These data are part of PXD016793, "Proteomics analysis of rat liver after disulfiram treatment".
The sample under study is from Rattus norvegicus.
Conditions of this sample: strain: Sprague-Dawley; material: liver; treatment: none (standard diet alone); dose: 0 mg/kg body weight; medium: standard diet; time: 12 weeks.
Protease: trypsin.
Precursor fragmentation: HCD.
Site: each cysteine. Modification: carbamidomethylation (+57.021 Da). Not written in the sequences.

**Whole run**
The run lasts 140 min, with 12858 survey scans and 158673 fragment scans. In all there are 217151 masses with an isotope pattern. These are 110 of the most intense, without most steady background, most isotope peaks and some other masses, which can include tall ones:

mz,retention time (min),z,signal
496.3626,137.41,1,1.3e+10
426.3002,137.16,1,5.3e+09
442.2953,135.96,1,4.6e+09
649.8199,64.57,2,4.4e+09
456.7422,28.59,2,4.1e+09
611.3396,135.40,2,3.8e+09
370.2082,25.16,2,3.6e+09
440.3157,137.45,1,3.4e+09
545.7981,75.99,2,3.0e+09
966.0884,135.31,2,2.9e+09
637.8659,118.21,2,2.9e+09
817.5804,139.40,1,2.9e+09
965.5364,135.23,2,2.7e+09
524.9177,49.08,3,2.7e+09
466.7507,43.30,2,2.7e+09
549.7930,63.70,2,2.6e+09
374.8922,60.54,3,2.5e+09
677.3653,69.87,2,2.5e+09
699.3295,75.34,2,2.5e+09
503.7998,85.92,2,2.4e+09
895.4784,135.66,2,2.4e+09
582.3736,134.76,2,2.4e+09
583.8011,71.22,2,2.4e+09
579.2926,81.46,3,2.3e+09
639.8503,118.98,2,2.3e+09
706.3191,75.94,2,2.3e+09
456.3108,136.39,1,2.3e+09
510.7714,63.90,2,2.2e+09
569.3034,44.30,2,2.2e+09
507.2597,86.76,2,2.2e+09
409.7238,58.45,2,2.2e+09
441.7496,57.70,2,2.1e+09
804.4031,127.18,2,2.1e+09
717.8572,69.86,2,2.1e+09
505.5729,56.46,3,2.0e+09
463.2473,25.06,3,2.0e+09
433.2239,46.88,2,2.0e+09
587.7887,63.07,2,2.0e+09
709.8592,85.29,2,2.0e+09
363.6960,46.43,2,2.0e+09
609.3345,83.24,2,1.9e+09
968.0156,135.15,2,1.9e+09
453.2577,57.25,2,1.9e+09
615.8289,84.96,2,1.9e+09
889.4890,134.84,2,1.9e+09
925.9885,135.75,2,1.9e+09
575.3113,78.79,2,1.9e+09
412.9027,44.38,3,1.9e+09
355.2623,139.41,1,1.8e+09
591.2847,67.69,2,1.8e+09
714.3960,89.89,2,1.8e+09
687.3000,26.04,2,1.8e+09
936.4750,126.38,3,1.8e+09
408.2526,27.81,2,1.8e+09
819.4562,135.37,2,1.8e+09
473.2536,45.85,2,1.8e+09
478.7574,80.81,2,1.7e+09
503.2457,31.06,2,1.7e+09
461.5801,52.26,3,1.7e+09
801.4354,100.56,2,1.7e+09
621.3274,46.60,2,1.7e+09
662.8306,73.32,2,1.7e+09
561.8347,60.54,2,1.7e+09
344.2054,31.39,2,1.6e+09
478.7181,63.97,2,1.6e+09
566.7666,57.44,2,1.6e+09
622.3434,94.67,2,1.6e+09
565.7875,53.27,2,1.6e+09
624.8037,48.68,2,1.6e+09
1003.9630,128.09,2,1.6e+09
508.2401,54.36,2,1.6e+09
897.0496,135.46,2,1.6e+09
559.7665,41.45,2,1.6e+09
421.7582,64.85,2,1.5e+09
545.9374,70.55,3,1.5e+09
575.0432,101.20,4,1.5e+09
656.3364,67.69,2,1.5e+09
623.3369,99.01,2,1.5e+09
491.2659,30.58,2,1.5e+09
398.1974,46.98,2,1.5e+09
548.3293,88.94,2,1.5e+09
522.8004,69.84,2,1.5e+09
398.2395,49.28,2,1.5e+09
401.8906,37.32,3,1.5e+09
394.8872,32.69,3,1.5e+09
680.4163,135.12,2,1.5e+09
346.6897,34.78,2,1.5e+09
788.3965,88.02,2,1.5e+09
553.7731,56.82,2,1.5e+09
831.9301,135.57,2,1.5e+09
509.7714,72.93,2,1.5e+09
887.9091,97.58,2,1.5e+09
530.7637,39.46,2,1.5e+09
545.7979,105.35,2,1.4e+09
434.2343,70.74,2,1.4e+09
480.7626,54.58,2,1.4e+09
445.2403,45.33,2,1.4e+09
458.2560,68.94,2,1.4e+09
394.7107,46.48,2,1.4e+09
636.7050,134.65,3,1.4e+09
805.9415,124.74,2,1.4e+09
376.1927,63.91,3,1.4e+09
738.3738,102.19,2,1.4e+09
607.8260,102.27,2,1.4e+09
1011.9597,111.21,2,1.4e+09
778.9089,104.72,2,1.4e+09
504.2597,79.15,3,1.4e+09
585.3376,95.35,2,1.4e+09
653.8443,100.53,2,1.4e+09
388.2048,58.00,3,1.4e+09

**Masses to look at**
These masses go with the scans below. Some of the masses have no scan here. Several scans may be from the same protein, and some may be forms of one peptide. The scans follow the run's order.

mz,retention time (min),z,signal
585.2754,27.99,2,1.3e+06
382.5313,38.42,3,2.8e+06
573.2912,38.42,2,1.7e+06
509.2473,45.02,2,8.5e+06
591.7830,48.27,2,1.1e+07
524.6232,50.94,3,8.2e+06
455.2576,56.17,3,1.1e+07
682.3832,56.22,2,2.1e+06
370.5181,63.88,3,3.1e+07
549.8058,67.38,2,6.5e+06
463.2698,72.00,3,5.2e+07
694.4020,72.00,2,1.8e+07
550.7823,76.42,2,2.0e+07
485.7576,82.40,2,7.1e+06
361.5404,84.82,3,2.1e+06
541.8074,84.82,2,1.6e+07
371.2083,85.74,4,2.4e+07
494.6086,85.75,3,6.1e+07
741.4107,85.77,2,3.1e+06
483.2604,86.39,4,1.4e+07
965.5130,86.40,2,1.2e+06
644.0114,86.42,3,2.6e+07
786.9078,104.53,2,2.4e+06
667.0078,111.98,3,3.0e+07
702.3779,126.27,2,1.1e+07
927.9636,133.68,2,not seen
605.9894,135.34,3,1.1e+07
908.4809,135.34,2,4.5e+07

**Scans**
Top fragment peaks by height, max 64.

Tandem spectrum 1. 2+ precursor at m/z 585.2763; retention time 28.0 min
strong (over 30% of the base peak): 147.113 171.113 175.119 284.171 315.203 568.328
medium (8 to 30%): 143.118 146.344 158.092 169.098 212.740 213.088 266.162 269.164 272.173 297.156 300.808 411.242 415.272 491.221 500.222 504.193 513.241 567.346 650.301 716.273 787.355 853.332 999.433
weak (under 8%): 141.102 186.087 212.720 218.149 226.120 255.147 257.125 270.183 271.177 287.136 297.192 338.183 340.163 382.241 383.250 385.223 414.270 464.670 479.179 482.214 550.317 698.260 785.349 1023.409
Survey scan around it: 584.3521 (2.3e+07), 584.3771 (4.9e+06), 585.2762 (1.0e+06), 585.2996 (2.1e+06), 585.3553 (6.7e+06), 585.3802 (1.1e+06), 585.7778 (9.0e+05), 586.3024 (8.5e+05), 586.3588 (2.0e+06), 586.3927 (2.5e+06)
Assignments:
147.113 → y1 +K
284.171 → y2 +H
513.241 → y4 +ND
650.301 → y5 +H
787.355 → y6 +H
999.433 → y8 +PD
500.222 → y8++
171.113 → b2 +VA
266.162 → y2-H2O
491.221 → y8-H2O++
143.118 → a2
504.193 → internal-DHHN
716.273 → internal-PDHHND
ID: VAPDHHNDHK, probability 99%
Protein: Cytoplasmic aconitate hydratase (Aco1, Q63270)

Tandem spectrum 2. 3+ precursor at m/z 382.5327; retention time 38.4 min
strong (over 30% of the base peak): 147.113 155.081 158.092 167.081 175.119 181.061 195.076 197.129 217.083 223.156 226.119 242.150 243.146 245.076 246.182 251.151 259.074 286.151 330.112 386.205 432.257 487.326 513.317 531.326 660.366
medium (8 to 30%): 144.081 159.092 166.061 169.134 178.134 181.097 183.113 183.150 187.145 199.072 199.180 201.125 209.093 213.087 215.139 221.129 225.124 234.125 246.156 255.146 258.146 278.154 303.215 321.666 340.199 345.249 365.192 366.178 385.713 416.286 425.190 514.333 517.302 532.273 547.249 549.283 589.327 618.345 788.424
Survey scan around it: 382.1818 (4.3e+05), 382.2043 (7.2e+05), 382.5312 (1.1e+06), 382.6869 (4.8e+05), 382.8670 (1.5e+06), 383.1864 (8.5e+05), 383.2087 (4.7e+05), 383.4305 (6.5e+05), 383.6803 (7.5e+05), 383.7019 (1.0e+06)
Assignments:
147.113 → y1 +K
303.215 → y2 +R
432.257 → y3 +E
531.326 → y4 +V
660.366 → y5 +E
788.424 → y6 +Q
245.076 → b2 +DE
513.317 → y4-H2O
385.713 → y6-H2O++
386.205 → y6-NH3++
217.083 → a2
ID: DEIQEVERK, probability 99%
Protein: Cytoplasmic aconitate hydratase (Aco1, Q63270)

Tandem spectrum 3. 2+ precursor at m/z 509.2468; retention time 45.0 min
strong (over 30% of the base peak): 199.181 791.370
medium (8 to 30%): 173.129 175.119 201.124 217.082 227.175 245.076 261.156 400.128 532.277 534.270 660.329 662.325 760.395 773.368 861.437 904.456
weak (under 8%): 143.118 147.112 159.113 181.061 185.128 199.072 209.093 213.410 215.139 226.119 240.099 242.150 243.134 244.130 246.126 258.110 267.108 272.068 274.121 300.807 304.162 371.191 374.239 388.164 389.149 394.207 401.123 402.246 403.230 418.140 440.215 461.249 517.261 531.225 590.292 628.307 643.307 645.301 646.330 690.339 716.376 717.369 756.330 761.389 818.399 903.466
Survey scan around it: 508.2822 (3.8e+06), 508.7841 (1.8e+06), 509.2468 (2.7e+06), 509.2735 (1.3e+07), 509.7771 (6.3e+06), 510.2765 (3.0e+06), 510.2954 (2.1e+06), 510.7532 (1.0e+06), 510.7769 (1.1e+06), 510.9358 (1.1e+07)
Against scan 2, this peptide measures about 128.10 Da lighter. Shared peaks include that scan's b2. Moved by the same mass: that scan's y2 to 175.119 (y1 here), y3 to 304.162 (y2 here), y4 to 403.230 (y3 here), y5 to 532.277 (y4 here), y6 to 660.329 (y5 here).
Assignments:
175.119 → y1 +R
304.162 → y2 +E
403.230 → y3 +V
532.277 → y4 +E
660.329 → y5 +Q
245.076 → b2 +DE
643.307 → y5-NH3
217.082 → a2
ID: DEIQEVER, probability 99%
Protein: Cytoplasmic aconitate hydratase (Aco1, Q63270)
Apparently also in the isolation window: IIEQCLNK/2 at m/z 509.27, with y1 147.112, b2 227.175, y2 261.156, y3 374.239, y4 534.270, y5 662.325, y6 791.370, y7 904.456

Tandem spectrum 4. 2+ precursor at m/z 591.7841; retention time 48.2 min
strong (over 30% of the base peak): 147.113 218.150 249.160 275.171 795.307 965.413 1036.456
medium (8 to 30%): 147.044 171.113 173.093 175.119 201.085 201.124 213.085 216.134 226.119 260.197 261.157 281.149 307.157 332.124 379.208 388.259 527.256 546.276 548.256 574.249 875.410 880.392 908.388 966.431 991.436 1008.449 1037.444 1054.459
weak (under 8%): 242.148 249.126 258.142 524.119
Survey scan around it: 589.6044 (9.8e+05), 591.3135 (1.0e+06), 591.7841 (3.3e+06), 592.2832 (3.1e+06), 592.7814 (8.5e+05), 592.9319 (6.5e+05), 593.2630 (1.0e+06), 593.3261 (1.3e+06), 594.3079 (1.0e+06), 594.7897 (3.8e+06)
Assignments:
147.113 → y1 +K
218.150 → y2 +A
275.171 → y3 +G
388.259 → y4 +L
548.256 → b4
795.307 → b6 +SC
908.388 → b7 +L
965.413 → b8 +G
1036.456 → b9 +A
201.124 → y2-NH3
258.142 → y3-NH3
1008.449 → y9-H2O
880.392 → a7
171.113 → internal-LG
242.148 → internal-LGA
ID: RDFESCLGAK, probability 99%
Protein: a variant or close relative of Cytoplasmic aconitate hydratase (Aco1, Q63270)

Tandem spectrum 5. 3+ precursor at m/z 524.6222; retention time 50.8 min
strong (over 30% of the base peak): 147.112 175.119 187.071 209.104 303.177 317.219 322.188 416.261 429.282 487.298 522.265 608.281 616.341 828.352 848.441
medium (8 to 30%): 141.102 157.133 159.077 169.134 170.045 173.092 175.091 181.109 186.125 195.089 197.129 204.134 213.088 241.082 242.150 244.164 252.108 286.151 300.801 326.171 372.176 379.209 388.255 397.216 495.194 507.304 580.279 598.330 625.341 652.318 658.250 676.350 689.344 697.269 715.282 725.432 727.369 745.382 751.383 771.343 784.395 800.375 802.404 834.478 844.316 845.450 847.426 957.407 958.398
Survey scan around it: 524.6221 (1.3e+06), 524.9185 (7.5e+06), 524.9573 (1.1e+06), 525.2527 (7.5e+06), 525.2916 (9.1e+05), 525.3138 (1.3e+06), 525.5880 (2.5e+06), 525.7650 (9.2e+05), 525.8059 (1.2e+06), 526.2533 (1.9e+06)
Assignments:
147.112 → y1 +K
429.282 → y4 +PGK
725.432 → y7 +PAQ
209.104 → b2 +AH
322.188 → b3 +L
522.265 → b5 +AE
847.426 → b8 +PLD
181.109 → a2
ID: AHLAEPLDPAQPGKK, probability 45% or something else, probability 55%
Protein: Cytoplasmic aconitate hydratase (Aco1, Q63270), if the peptide is right

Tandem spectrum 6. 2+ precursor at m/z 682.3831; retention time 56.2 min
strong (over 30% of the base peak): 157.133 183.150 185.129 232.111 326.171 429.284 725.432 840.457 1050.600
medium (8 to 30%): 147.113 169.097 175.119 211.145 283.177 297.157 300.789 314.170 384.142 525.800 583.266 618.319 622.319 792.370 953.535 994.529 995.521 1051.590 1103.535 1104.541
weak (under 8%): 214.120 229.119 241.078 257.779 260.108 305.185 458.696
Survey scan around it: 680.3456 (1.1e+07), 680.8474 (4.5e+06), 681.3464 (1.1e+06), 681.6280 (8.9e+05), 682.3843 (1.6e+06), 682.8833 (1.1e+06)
Assignments:
147.113 → y1 +K
429.284 → y4 +PGK
725.432 → y7 +PAQ
840.457 → y8 +D
953.535 → y9 +L
1050.600 → y10 +P
525.800 → y10++
185.129 → b2 +LA
314.170 → b3 +E
157.133 → a2
169.097 → internal-PA
183.150 → internal-PL-CO
211.145 → internal-PL
229.119 → internal-LD
283.177 → internal-PGK
297.157 → internal-PAQ
326.171 → internal-PLD
622.319 → internal-PLDPAQ
ID: LAEPLDPAQPGKK, probability 99%
Protein: Cytoplasmic aconitate hydratase (Aco1, Q63270)

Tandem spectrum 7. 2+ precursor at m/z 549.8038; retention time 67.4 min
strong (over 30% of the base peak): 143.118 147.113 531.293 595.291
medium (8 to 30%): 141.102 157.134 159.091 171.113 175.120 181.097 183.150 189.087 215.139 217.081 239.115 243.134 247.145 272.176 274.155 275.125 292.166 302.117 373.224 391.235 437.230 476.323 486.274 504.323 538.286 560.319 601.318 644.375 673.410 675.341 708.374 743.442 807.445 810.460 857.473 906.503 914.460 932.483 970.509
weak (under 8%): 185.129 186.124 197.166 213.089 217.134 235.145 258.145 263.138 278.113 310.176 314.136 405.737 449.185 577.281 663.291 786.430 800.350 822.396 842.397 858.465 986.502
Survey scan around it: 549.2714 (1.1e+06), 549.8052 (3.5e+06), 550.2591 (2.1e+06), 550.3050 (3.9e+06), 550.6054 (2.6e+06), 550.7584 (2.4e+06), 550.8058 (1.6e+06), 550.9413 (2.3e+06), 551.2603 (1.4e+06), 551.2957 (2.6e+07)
Assignments:
147.113 → y1 +K
595.291 → y5
708.374 → y6 +I
807.445 → y7 +V
970.509 → y8 +Y
292.166 → b2 +KY
391.235 → b3 +V
504.323 → b4 +I
531.293 → y5-CH4SO
644.375 → y6-CH4SO
743.442 → y7-CH4SO
906.503 → y8-CH4SO
274.155 → b2-H2O
373.224 → b3-H2O
476.323 → a4
302.117 → internal-PGM[Oxidation]
449.185 → internal-PGM[Oxidation]F
ID: KYVIPGM[Oxidation]FK, probability 99%
Protein: Cytoplasmic aconitate hydratase (Aco1, Q63270)

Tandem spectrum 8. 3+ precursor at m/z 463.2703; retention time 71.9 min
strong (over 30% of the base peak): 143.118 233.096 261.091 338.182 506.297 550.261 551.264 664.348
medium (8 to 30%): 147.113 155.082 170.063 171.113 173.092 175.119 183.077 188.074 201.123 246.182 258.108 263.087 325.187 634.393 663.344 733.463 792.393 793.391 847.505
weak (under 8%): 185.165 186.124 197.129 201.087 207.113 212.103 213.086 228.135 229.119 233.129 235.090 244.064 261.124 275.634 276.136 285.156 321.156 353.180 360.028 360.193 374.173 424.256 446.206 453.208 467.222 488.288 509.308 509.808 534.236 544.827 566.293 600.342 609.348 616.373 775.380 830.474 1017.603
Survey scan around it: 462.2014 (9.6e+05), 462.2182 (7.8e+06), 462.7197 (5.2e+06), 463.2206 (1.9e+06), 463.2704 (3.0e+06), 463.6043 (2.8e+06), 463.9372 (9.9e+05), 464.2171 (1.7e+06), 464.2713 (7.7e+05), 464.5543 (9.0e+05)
Assignments:
147.113 → y1 +K
246.182 → y2 +V
506.297 → y4 +PY
634.393 → y5 +K
733.463 → y6 +V
847.505 → y7 +N
424.256 → y7++
1017.603 → y9 +GL
509.308 → y9++
544.827 → y10++ +A
609.348 → y11++ +E
171.113 → b2 +AV
488.288 → y4-H2O
830.474 → y7-NH3
600.342 → y11-H2O++
353.180 → b4-H2O
143.118 → a2
258.108 → internal-EAG
285.156 → internal-GLN
360.193 → internal-PYV
ID: AVEAGLNVKPYVK, probability 99%
Protein: Cytoplasmic aconitate hydratase (Aco1, Q63270)
Apparently also in the isolation window: MELPDYR/2 at m/z 462.22, with y1 175.119, b2 261.091, y2 338.182, b3 374.173, y3 453.208, y4 550.261, y5 663.344, y6 792.393

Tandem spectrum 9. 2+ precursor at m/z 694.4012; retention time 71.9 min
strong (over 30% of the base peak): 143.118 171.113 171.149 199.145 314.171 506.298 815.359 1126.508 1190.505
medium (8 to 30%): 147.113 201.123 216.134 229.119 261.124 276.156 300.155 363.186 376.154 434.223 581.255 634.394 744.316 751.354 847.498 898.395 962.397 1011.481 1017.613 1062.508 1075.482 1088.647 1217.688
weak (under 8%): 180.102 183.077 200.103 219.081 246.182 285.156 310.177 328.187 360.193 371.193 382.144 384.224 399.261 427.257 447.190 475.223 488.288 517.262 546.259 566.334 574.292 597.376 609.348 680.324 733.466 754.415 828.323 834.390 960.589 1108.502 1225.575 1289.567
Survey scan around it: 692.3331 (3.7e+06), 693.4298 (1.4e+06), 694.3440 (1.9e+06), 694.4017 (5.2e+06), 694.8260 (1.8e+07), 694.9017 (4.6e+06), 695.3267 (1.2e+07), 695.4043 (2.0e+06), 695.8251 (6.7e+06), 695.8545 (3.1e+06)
Same neutral mass as scan 8, at another charge and at about the same time. Shared peaks include that scan's y1, y2, y4, y5, y6, y7, y9 and y11++.
Assignments:
147.113 → y1 +K
246.182 → y2 +V
506.298 → y4 +PY
634.394 → y5 +K
733.466 → y6 +V
847.498 → y7 +N
960.589 → y8 +L
1017.613 → y9 +G
1088.647 → y10 +A
1217.688 → y11 +E
609.348 → y11++
171.113 → b2 +AV
300.155 → b3 +E
371.193 → b4 +A
754.415 → b8
488.288 → y4-H2O
143.118 → a2
285.156 → internal-GLN
360.193 → internal-PYV
384.224 → internal-GLNV
ID: AVEAGLNVKPYVK, probability 99%
Protein: Cytoplasmic aconitate hydratase (Aco1, Q63270)
Apparently also in the isolation window: VVDLM[Oxidation]AYM[Oxidation]ASKE/2 at m/z 694.83, with b2 199.145, y2 276.156, b3 314.171, y3 363.186, b4 427.257, y4 434.223, b5 574.292, y7 815.359, y8 962.397, y9 1075.482, y10 1190.505

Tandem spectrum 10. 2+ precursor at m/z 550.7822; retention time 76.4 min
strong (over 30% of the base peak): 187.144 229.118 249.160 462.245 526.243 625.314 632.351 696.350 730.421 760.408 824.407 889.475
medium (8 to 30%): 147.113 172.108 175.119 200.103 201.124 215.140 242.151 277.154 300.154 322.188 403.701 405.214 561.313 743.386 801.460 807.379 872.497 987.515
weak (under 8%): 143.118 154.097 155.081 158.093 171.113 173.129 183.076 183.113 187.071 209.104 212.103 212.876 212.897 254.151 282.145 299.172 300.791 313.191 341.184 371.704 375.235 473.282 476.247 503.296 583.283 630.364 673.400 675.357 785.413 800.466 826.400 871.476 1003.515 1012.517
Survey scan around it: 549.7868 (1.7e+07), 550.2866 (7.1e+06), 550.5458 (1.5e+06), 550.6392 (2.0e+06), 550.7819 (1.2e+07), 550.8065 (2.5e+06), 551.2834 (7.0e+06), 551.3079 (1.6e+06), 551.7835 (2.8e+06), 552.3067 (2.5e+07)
Assignments:
175.119 → y1 +R
322.188 → y2 +F
526.243 → y4 +GM[Oxidation]
625.314 → y5 +V
696.350 → y6 +A
824.407 → y7 +Q
277.154 → b2 +YL
405.214 → b3 +Q
476.247 → b4 +A
158.093 → y1-NH3
462.245 → y4-CH4SO
561.313 → y5-CH4SO
632.351 → y6-CH4SO
760.408 → y7-CH4SO
807.379 → y7-NH3
249.160 → a2
143.118 → internal-AV-CO
171.113 → internal-AV
172.108 → internal-QA-CO
200.103 → internal-QA
242.151 → internal-LQ
299.172 → internal-QAV
ID: YLQAVGM[Oxidation]FR, probability 99%
Protein: Cytoplasmic aconitate hydratase (Aco1, Q63270)
Apparently also in the isolation window: LDAAGGLQSLR/2 at m/z 550.81, with b2 229.118, b3 300.154, y3 375.235, y4 503.296, y6 673.400, y7 730.421, y8 801.460, y9 872.497

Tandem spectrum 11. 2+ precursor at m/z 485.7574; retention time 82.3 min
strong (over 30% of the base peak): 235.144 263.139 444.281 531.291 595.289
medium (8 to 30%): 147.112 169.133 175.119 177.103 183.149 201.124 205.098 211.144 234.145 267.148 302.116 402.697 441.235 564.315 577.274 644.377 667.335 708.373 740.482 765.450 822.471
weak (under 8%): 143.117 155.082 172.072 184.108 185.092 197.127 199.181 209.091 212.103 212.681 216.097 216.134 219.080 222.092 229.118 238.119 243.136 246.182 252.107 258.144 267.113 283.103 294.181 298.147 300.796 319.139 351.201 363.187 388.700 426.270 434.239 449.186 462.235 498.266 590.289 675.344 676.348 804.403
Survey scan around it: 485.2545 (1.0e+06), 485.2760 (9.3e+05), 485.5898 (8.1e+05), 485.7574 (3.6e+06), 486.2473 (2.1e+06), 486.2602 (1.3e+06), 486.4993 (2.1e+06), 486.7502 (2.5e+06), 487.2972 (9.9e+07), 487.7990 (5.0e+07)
Compared with scan 7, the neutral mass is about 128.09 Da lighter. Shared peaks include scan 7's y1, y5 and y6. Shifted by that mass: scan 7's b3 to 263.139 (b2 here).
Assignments:
147.112 → y1 +K
294.181 → y2 +F
595.289 → y5 +PGM[Oxidation]
298.147 → y5++
708.373 → y6 +I
263.139 → b2 +YV
434.239 → y4-CH4SO
531.291 → y5-CH4SO
644.377 → y6-CH4SO
235.144 → a2
302.116 → internal-PGM[Oxidation]
449.186 → internal-PGM[Oxidation]F
ID: YVIPGM[Oxidation]FK, probability 90%
Protein: Cytoplasmic aconitate hydratase (Aco1, Q63270)

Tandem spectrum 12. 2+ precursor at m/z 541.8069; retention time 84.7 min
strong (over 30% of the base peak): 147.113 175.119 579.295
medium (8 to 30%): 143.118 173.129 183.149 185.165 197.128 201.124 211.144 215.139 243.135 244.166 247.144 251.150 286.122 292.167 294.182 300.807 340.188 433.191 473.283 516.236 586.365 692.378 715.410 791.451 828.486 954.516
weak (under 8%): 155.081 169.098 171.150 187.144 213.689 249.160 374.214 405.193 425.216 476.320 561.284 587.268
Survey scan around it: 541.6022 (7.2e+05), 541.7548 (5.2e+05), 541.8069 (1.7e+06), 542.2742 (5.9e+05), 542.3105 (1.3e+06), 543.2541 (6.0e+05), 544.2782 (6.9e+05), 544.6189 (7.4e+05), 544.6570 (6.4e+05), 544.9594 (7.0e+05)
Relative to scan 7, this peptide measures about 15.99 Da lighter. Shared peaks include that scan's b2 and y1. Moved by the same mass: scan 7's y5 to 579.295, y6 to 692.378, y7 to 791.451, y8 to 954.516.
Assignments:
147.113 → y1 +K
294.182 → y2 +F
425.216 → y3 +M
579.295 → y5 +PG
692.378 → y6 +I
791.451 → y7 +V
954.516 → y8 +Y
292.167 → b2 +KY
374.214 → b3-NH3
286.122 → internal-PGM
433.191 → internal-PGMF
ID: KYVIPGMFK, probability 99%
Protein: Cytoplasmic aconitate hydratase (Aco1, Q63270)

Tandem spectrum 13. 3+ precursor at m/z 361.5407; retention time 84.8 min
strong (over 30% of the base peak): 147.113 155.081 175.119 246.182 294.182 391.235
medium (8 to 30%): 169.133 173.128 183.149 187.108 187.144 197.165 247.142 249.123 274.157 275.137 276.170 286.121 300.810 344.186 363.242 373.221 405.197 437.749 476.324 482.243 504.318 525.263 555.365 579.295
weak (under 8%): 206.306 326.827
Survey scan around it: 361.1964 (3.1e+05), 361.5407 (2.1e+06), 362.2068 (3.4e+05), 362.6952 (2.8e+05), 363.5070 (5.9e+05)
Same neutral mass as scan 12, at another charge and at about the same time. The peaks in common include that scan's y1, y2 and y5.
Assignments:
147.113 → y1 +K
294.182 → y2 +F
482.243 → y4 +GM
579.295 → y5 +P
391.235 → b3 +KYV
504.318 → b4 +I
276.170 → y2-H2O
274.157 → b2-H2O
275.137 → b2-NH3
373.221 → b3-H2O
363.242 → a3
476.324 → a4
155.081 → internal-PG
286.121 → internal-PGM
ID: KYVIPGMFK, probability 99%
Protein: Cytoplasmic aconitate hydratase (Aco1, Q63270)

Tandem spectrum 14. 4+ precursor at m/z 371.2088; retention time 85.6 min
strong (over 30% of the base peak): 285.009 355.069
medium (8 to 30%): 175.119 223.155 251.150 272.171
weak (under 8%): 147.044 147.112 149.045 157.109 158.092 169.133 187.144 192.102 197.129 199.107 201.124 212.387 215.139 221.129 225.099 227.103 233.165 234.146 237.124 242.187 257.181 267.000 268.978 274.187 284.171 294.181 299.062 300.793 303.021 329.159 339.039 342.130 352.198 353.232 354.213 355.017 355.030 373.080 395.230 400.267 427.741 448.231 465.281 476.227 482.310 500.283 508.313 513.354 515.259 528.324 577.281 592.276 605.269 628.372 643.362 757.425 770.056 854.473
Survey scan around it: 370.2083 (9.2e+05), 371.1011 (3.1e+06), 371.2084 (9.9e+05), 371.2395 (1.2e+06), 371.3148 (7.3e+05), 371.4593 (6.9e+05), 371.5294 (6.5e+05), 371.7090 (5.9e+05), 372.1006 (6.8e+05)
Assignments:
175.119 → y1 +R
272.171 → y2 +P
400.267 → y3 +K
513.354 → y4 +L
257.181 → y4++
628.372 → y5 +D
757.425 → y6 +E
854.473 → y7 +P
427.741 → y7++
515.259 → b4
157.109 → y1-H2O
158.092 → y1-NH3
476.227 → b8-H2O++
237.124 → a2
ID: YTIHIPEDLKPR, probability 99%
Protein: a variant or close relative of Cytoplasmic aconitate hydratase (Aco1, Q63270)

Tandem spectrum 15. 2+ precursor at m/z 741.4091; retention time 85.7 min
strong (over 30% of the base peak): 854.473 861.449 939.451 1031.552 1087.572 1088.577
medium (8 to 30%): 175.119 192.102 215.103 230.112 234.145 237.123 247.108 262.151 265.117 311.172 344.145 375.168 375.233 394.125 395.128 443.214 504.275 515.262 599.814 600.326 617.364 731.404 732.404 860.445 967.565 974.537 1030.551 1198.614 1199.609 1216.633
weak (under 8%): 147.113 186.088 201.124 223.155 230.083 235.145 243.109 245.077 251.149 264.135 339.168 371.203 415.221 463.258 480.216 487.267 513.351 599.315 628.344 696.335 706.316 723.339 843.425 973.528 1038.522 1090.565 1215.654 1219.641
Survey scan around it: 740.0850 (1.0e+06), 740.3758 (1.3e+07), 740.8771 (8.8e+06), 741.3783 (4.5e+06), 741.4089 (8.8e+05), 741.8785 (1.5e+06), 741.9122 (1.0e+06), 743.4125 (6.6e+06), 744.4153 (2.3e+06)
The same neutral mass as scan 14, in a different charge state and at about the same time. Recurring here: that scan's b4, y1, y4 and y7.
Assignments:
175.119 → y1 +R
513.351 → y4 +LKP
854.473 → y7 +PED
967.565 → y8 +I
265.117 → b2 +YT
515.262 → b4 +IH
628.344 → b5 +I
247.108 → b2-H2O
237.123 → a2
487.267 → a4
732.404 → prec-H2O++
ID: YTIHIPEDLKPR, probability 90%
Protein: a variant or close relative of Cytoplasmic aconitate hydratase (Aco1, Q63270)
Apparently also in the isolation window: YTQGGLENLELSR/2 at m/z 740.38, with y2 262.151, y3 375.233, y4 504.275, y5 617.364, y6 731.404, y7 860.445, y8 973.528, y9 1030.551, y10 1087.572

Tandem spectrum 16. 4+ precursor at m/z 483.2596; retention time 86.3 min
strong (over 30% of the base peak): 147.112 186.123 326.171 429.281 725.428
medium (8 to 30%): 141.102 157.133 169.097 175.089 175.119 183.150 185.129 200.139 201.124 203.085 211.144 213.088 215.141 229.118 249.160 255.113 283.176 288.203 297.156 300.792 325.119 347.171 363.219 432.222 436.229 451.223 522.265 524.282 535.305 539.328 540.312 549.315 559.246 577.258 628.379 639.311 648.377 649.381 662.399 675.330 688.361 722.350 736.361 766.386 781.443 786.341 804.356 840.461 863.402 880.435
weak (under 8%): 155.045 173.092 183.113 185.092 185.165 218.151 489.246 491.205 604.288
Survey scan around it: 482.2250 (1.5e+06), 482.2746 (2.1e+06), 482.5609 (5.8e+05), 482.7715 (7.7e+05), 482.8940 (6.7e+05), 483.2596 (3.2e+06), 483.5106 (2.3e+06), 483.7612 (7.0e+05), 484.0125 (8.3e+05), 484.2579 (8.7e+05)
Compared with scan 6, this peptide measures about 566.26 Da heavier. The peaks in common include that scan's y1, y4, y7 and y8. Shifted by that mass: scan 6's b3 to 880.435 (b8 here).
Assignments:
147.112 → y1 +K
429.281 → y4 +PGK
215.141 → y4++
628.379 → y6 +AQ
725.428 → y7 +P
363.219 → y7++
840.461 → y8 +D
880.435 → b8
489.246 → b9++ +P
540.312 → y5-NH3
863.402 → b8-NH3
283.176 → internal-PGK
297.156 → internal-PAQ
326.171 → internal-PLD
ID: NPFAHLAEPLDPAQPGKK, probability 90%
Protein: Cytoplasmic aconitate hydratase (Aco1, Q63270)

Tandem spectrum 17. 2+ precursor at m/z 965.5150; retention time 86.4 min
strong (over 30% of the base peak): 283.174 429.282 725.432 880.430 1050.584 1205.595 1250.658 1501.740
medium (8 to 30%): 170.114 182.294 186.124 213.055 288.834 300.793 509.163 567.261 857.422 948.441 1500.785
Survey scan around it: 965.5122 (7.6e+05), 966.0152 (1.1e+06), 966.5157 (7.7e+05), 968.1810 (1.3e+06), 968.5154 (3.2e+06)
The same neutral mass as scan 16, in a different charge state and at about the same time. The peaks in common include scan 16's b8, y4 and y7.
Assignments:
429.282 → y4
725.432 → y7 +PAQ
1050.584 → y10 +PLD
1250.658 → y12 +AE
567.261 → b5
880.430 → b8 +LAE
1205.595 → b11 +PLD
1501.740 → b14 +PAQ
186.124 → internal-GK
283.174 → internal-PGK
ID: NPFAHLAEPLDPAQPGKK, probability 90%
Protein: Cytoplasmic aconitate hydratase (Aco1, Q63270)

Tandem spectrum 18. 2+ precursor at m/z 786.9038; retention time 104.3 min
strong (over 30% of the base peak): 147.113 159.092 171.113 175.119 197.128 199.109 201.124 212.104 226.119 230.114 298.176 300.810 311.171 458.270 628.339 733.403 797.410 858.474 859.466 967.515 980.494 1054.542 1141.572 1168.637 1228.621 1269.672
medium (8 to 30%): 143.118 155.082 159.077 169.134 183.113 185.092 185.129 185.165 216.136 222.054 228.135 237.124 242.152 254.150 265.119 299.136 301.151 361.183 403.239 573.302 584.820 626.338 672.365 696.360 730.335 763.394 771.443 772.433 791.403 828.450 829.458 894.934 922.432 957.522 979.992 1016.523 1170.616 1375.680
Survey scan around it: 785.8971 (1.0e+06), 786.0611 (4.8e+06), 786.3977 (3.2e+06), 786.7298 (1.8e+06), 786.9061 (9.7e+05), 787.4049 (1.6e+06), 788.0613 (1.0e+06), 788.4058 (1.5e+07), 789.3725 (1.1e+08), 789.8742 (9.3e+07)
Assignments: nothing assigned
ID: no confident match

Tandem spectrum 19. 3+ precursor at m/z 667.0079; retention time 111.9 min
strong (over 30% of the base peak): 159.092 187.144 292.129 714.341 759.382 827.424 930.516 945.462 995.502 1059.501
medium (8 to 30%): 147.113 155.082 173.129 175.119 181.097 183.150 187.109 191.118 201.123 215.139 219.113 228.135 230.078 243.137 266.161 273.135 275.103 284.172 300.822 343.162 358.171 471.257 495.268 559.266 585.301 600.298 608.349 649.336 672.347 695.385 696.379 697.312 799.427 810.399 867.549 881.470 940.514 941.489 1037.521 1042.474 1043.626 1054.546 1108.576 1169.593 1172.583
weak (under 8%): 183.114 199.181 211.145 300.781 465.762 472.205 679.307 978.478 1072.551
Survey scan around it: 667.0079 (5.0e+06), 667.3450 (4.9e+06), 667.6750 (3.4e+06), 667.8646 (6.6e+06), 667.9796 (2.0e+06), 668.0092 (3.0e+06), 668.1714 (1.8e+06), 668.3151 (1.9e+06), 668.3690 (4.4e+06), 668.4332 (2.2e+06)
Assignments:
147.113 → y1 +K
284.172 → y2 +H
559.266 → y4 +M[Oxidation]Q
672.347 → y5 +I
759.382 → y6 +S
945.462 → y7 +W
1059.501 → y8 +N
1172.583 → y9 +L
358.171 → b3 +KND
471.257 → b4 +I
600.298 → b5 +E
714.341 → b6 +N
827.424 → b7 +I
940.514 → b8 +L
1054.546 → b9 +N
266.161 → y2-H2O
495.268 → y4-CH4SO
608.349 → y5-CH4SO
695.385 → y6-CH4SO
995.502 → y8-CH4SO
1042.474 → y8-NH3
697.312 → b6-NH3
810.399 → b7-NH3
1037.521 → b9-NH3
799.427 → a7
173.129 → internal-SI-CO
183.114 → internal-SI-H2O
201.123 → internal-SI
228.135 → internal-NI
230.078 → internal-ND
343.162 → internal-NDI
472.205 → internal-NDIE
159.092 → immonium W
ID: KNDIENILNWSIM[Oxidation]QHK, probability 99%
Protein: Cytoplasmic aconitate hydratase (Aco1, Q63270)

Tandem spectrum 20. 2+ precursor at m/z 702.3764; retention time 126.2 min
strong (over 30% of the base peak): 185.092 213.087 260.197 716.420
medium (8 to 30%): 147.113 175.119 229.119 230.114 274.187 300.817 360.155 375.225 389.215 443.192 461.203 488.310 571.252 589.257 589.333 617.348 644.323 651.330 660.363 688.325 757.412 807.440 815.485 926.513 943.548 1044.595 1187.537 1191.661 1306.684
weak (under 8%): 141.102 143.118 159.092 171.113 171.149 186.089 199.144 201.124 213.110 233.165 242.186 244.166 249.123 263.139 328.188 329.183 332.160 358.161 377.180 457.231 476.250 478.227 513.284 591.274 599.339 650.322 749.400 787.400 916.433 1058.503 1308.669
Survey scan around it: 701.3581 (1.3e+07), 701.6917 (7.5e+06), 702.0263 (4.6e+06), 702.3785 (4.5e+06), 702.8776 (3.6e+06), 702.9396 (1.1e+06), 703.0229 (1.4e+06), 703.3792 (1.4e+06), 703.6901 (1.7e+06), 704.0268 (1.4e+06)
Assignments:
147.113 → y1 +K
260.197 → y2 +L
375.225 → y3 +D
488.310 → y4 +L
617.348 → y5 +E
716.420 → y6 +V
815.485 → y7 +V
943.548 → y8 +Q
1044.595 → y9 +T
1191.661 → y10 +F
1306.684 → y11 +D
213.087 → b2 +PD
360.155 → b3 +F
461.203 → b4 +T
589.257 → b5 +Q
688.325 → b6 +V
787.400 → b7 +V
916.433 → b8 +E
242.186 → y2-H2O
599.339 → y5-H2O
926.513 → y8-NH3
443.192 → b4-H2O
571.252 → b5-H2O
185.092 → a2
332.160 → a3
171.149 → internal-VV-CO
199.144 → internal-VV
201.124 → internal-VE-CO
229.119 → internal-VE
230.114 → internal-TQ
249.123 → internal-FT
328.188 → internal-VVE
329.183 → internal-TQV
358.161 → internal-ELD
377.180 → internal-FTQ
457.231 → internal-VELD
476.250 → internal-FTQV
ID: PDFTQVVELDLK, probability 99%
Protein: Cytoplasmic aconitate hydratase (Aco1, Q63270)

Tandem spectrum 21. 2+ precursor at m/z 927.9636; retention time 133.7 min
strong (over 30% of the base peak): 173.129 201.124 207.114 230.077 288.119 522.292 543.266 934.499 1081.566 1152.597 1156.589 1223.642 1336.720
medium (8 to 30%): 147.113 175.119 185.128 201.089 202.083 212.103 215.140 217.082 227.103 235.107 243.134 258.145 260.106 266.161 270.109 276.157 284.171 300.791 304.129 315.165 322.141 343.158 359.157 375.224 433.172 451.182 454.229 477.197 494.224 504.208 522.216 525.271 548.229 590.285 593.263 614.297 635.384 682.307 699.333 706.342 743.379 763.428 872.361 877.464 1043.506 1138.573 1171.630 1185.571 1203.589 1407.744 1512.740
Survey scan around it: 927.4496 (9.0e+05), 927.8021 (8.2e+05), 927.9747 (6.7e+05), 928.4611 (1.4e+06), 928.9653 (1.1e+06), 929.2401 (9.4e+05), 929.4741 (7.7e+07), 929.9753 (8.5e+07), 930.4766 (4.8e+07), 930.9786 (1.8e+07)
Assignments:
147.113 → y1 +K
284.171 → y2 +H
543.266 → y4 +MQ
743.379 → y6 +SI
1043.506 → y8 +NW
1156.589 → y9 +L
1512.740 → y12 +ENI
230.077 → b2 +ND
343.158 → b3 +I
699.333 → b6 +ENI
266.161 → y2-H2O
1138.573 → y9-H2O
682.307 → b6-NH3
202.083 → a2
315.165 → a3
ID: NDIENILNWSIMQHK, probability 99%
Protein: Cytoplasmic aconitate hydratase (Aco1, Q63270)

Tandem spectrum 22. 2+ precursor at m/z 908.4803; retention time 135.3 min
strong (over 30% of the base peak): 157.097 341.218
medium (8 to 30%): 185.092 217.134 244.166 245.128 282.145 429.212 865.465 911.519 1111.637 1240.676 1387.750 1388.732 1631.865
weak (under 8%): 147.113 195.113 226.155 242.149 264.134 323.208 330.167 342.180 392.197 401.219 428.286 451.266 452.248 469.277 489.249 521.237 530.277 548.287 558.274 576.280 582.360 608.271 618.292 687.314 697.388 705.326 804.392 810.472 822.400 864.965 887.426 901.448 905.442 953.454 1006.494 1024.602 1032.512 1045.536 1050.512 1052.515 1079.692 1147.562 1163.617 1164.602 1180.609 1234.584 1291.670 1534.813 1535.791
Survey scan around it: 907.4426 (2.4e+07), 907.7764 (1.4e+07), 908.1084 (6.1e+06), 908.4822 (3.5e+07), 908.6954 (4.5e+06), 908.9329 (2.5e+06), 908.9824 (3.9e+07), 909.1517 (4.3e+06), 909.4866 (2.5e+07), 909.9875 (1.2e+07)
Assignments:
147.113 → y1 +K
244.166 → y2 +P
341.218 → y3 +P
469.277 → y4 +Q
582.360 → y5 +L
697.388 → y6 +D
810.472 → y7 +L
911.519 → y8 +T
1024.602 → y9 +L
1111.637 → y10 +S
1240.676 → y11 +E
1387.750 → y12 +F
1534.813 → y13 +F
1631.865 → y14 +P
864.965 → y15++ +P
185.092 → b2 +SP
282.145 → b3 +P
429.212 → b4 +F
576.280 → b5 +F
705.326 → b6 +E
905.442 → b8 +SL
1006.494 → b9 +T
226.155 → y2-H2O
323.208 → y3-H2O
451.266 → y4-H2O
452.248 → y4-NH3
264.134 → b3-H2O
558.274 → b5-H2O
687.314 → b6-H2O
887.426 → b8-H2O
157.097 → a2
401.219 → a4
548.287 → a5
195.113 → internal-PP
217.134 → internal-PF-CO
242.149 → internal-LQ
245.128 → internal-PF
330.167 → internal-ESL
342.180 → internal-PPF
392.197 → internal-PFF
489.249 → internal-PPFF
521.237 → internal-PFFE
608.271 → internal-PFFES
618.292 → internal-PPFFE
865.465 → y15++ isotope
ID: SPPFFESLTLDLQPPK, probability 99%
Protein: Cytoplasmic aconitate hydratase (Aco1, Q63270)

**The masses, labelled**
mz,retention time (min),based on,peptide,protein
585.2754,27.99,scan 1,VAPDHHNDHK,Aco1
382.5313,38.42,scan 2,DEIQEVERK,Aco1
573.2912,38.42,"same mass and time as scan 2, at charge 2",DEIQEVERK,Aco1
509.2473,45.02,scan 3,DEIQEVER,Aco1
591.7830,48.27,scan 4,RDFESCLGAK,a variant or close relative of Aco1
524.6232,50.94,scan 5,AHLAEPLDPAQPGKK (only a guess),"Aco1, if the peptide is right"
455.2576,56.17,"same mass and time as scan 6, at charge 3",LAEPLDPAQPGKK,Aco1
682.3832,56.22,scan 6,LAEPLDPAQPGKK,Aco1
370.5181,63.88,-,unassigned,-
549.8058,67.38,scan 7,KYVIPGM[Oxidation]FK,Aco1
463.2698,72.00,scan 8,AVEAGLNVKPYVK,Aco1
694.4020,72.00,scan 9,AVEAGLNVKPYVK,Aco1
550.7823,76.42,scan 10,YLQAVGM[Oxidation]FR,Aco1
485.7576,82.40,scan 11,YVIPGM[Oxidation]FK,Aco1
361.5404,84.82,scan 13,KYVIPGMFK,Aco1
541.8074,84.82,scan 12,KYVIPGMFK,Aco1
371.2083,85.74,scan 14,YTIHIPEDLKPR,a variant or close relative of Aco1
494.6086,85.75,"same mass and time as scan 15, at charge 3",YTIHIPEDLKPR,a variant or close relative of Aco1
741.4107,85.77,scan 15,YTIHIPEDLKPR,a variant or close relative of Aco1
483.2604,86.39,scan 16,NPFAHLAEPLDPAQPGKK,Aco1
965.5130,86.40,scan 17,NPFAHLAEPLDPAQPGKK,Aco1
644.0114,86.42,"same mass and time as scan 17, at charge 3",NPFAHLAEPLDPAQPGKK,Aco1
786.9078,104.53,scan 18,unassigned,-
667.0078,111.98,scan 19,KNDIENILNWSIM[Oxidation]QHK,Aco1
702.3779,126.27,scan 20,PDFTQVVELDLK,Aco1
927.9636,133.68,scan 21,NDIENILNWSIMQHK,Aco1
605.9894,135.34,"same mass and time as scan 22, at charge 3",SPPFFESLTLDLQPPK,Aco1
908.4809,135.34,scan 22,SPPFFESLTLDLQPPK,Aco1

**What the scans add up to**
- Scans 1, 2, 3, 4, 6, 7, 8, 9, 10, 11, 12, 13, 14, 15, 16, 17, 19, 20, 21 and 22: 15 peptides of Cytoplasmic aconitate hydratase (Aco1, Q63270) or of its close relatives. Scan 5 may belong here too.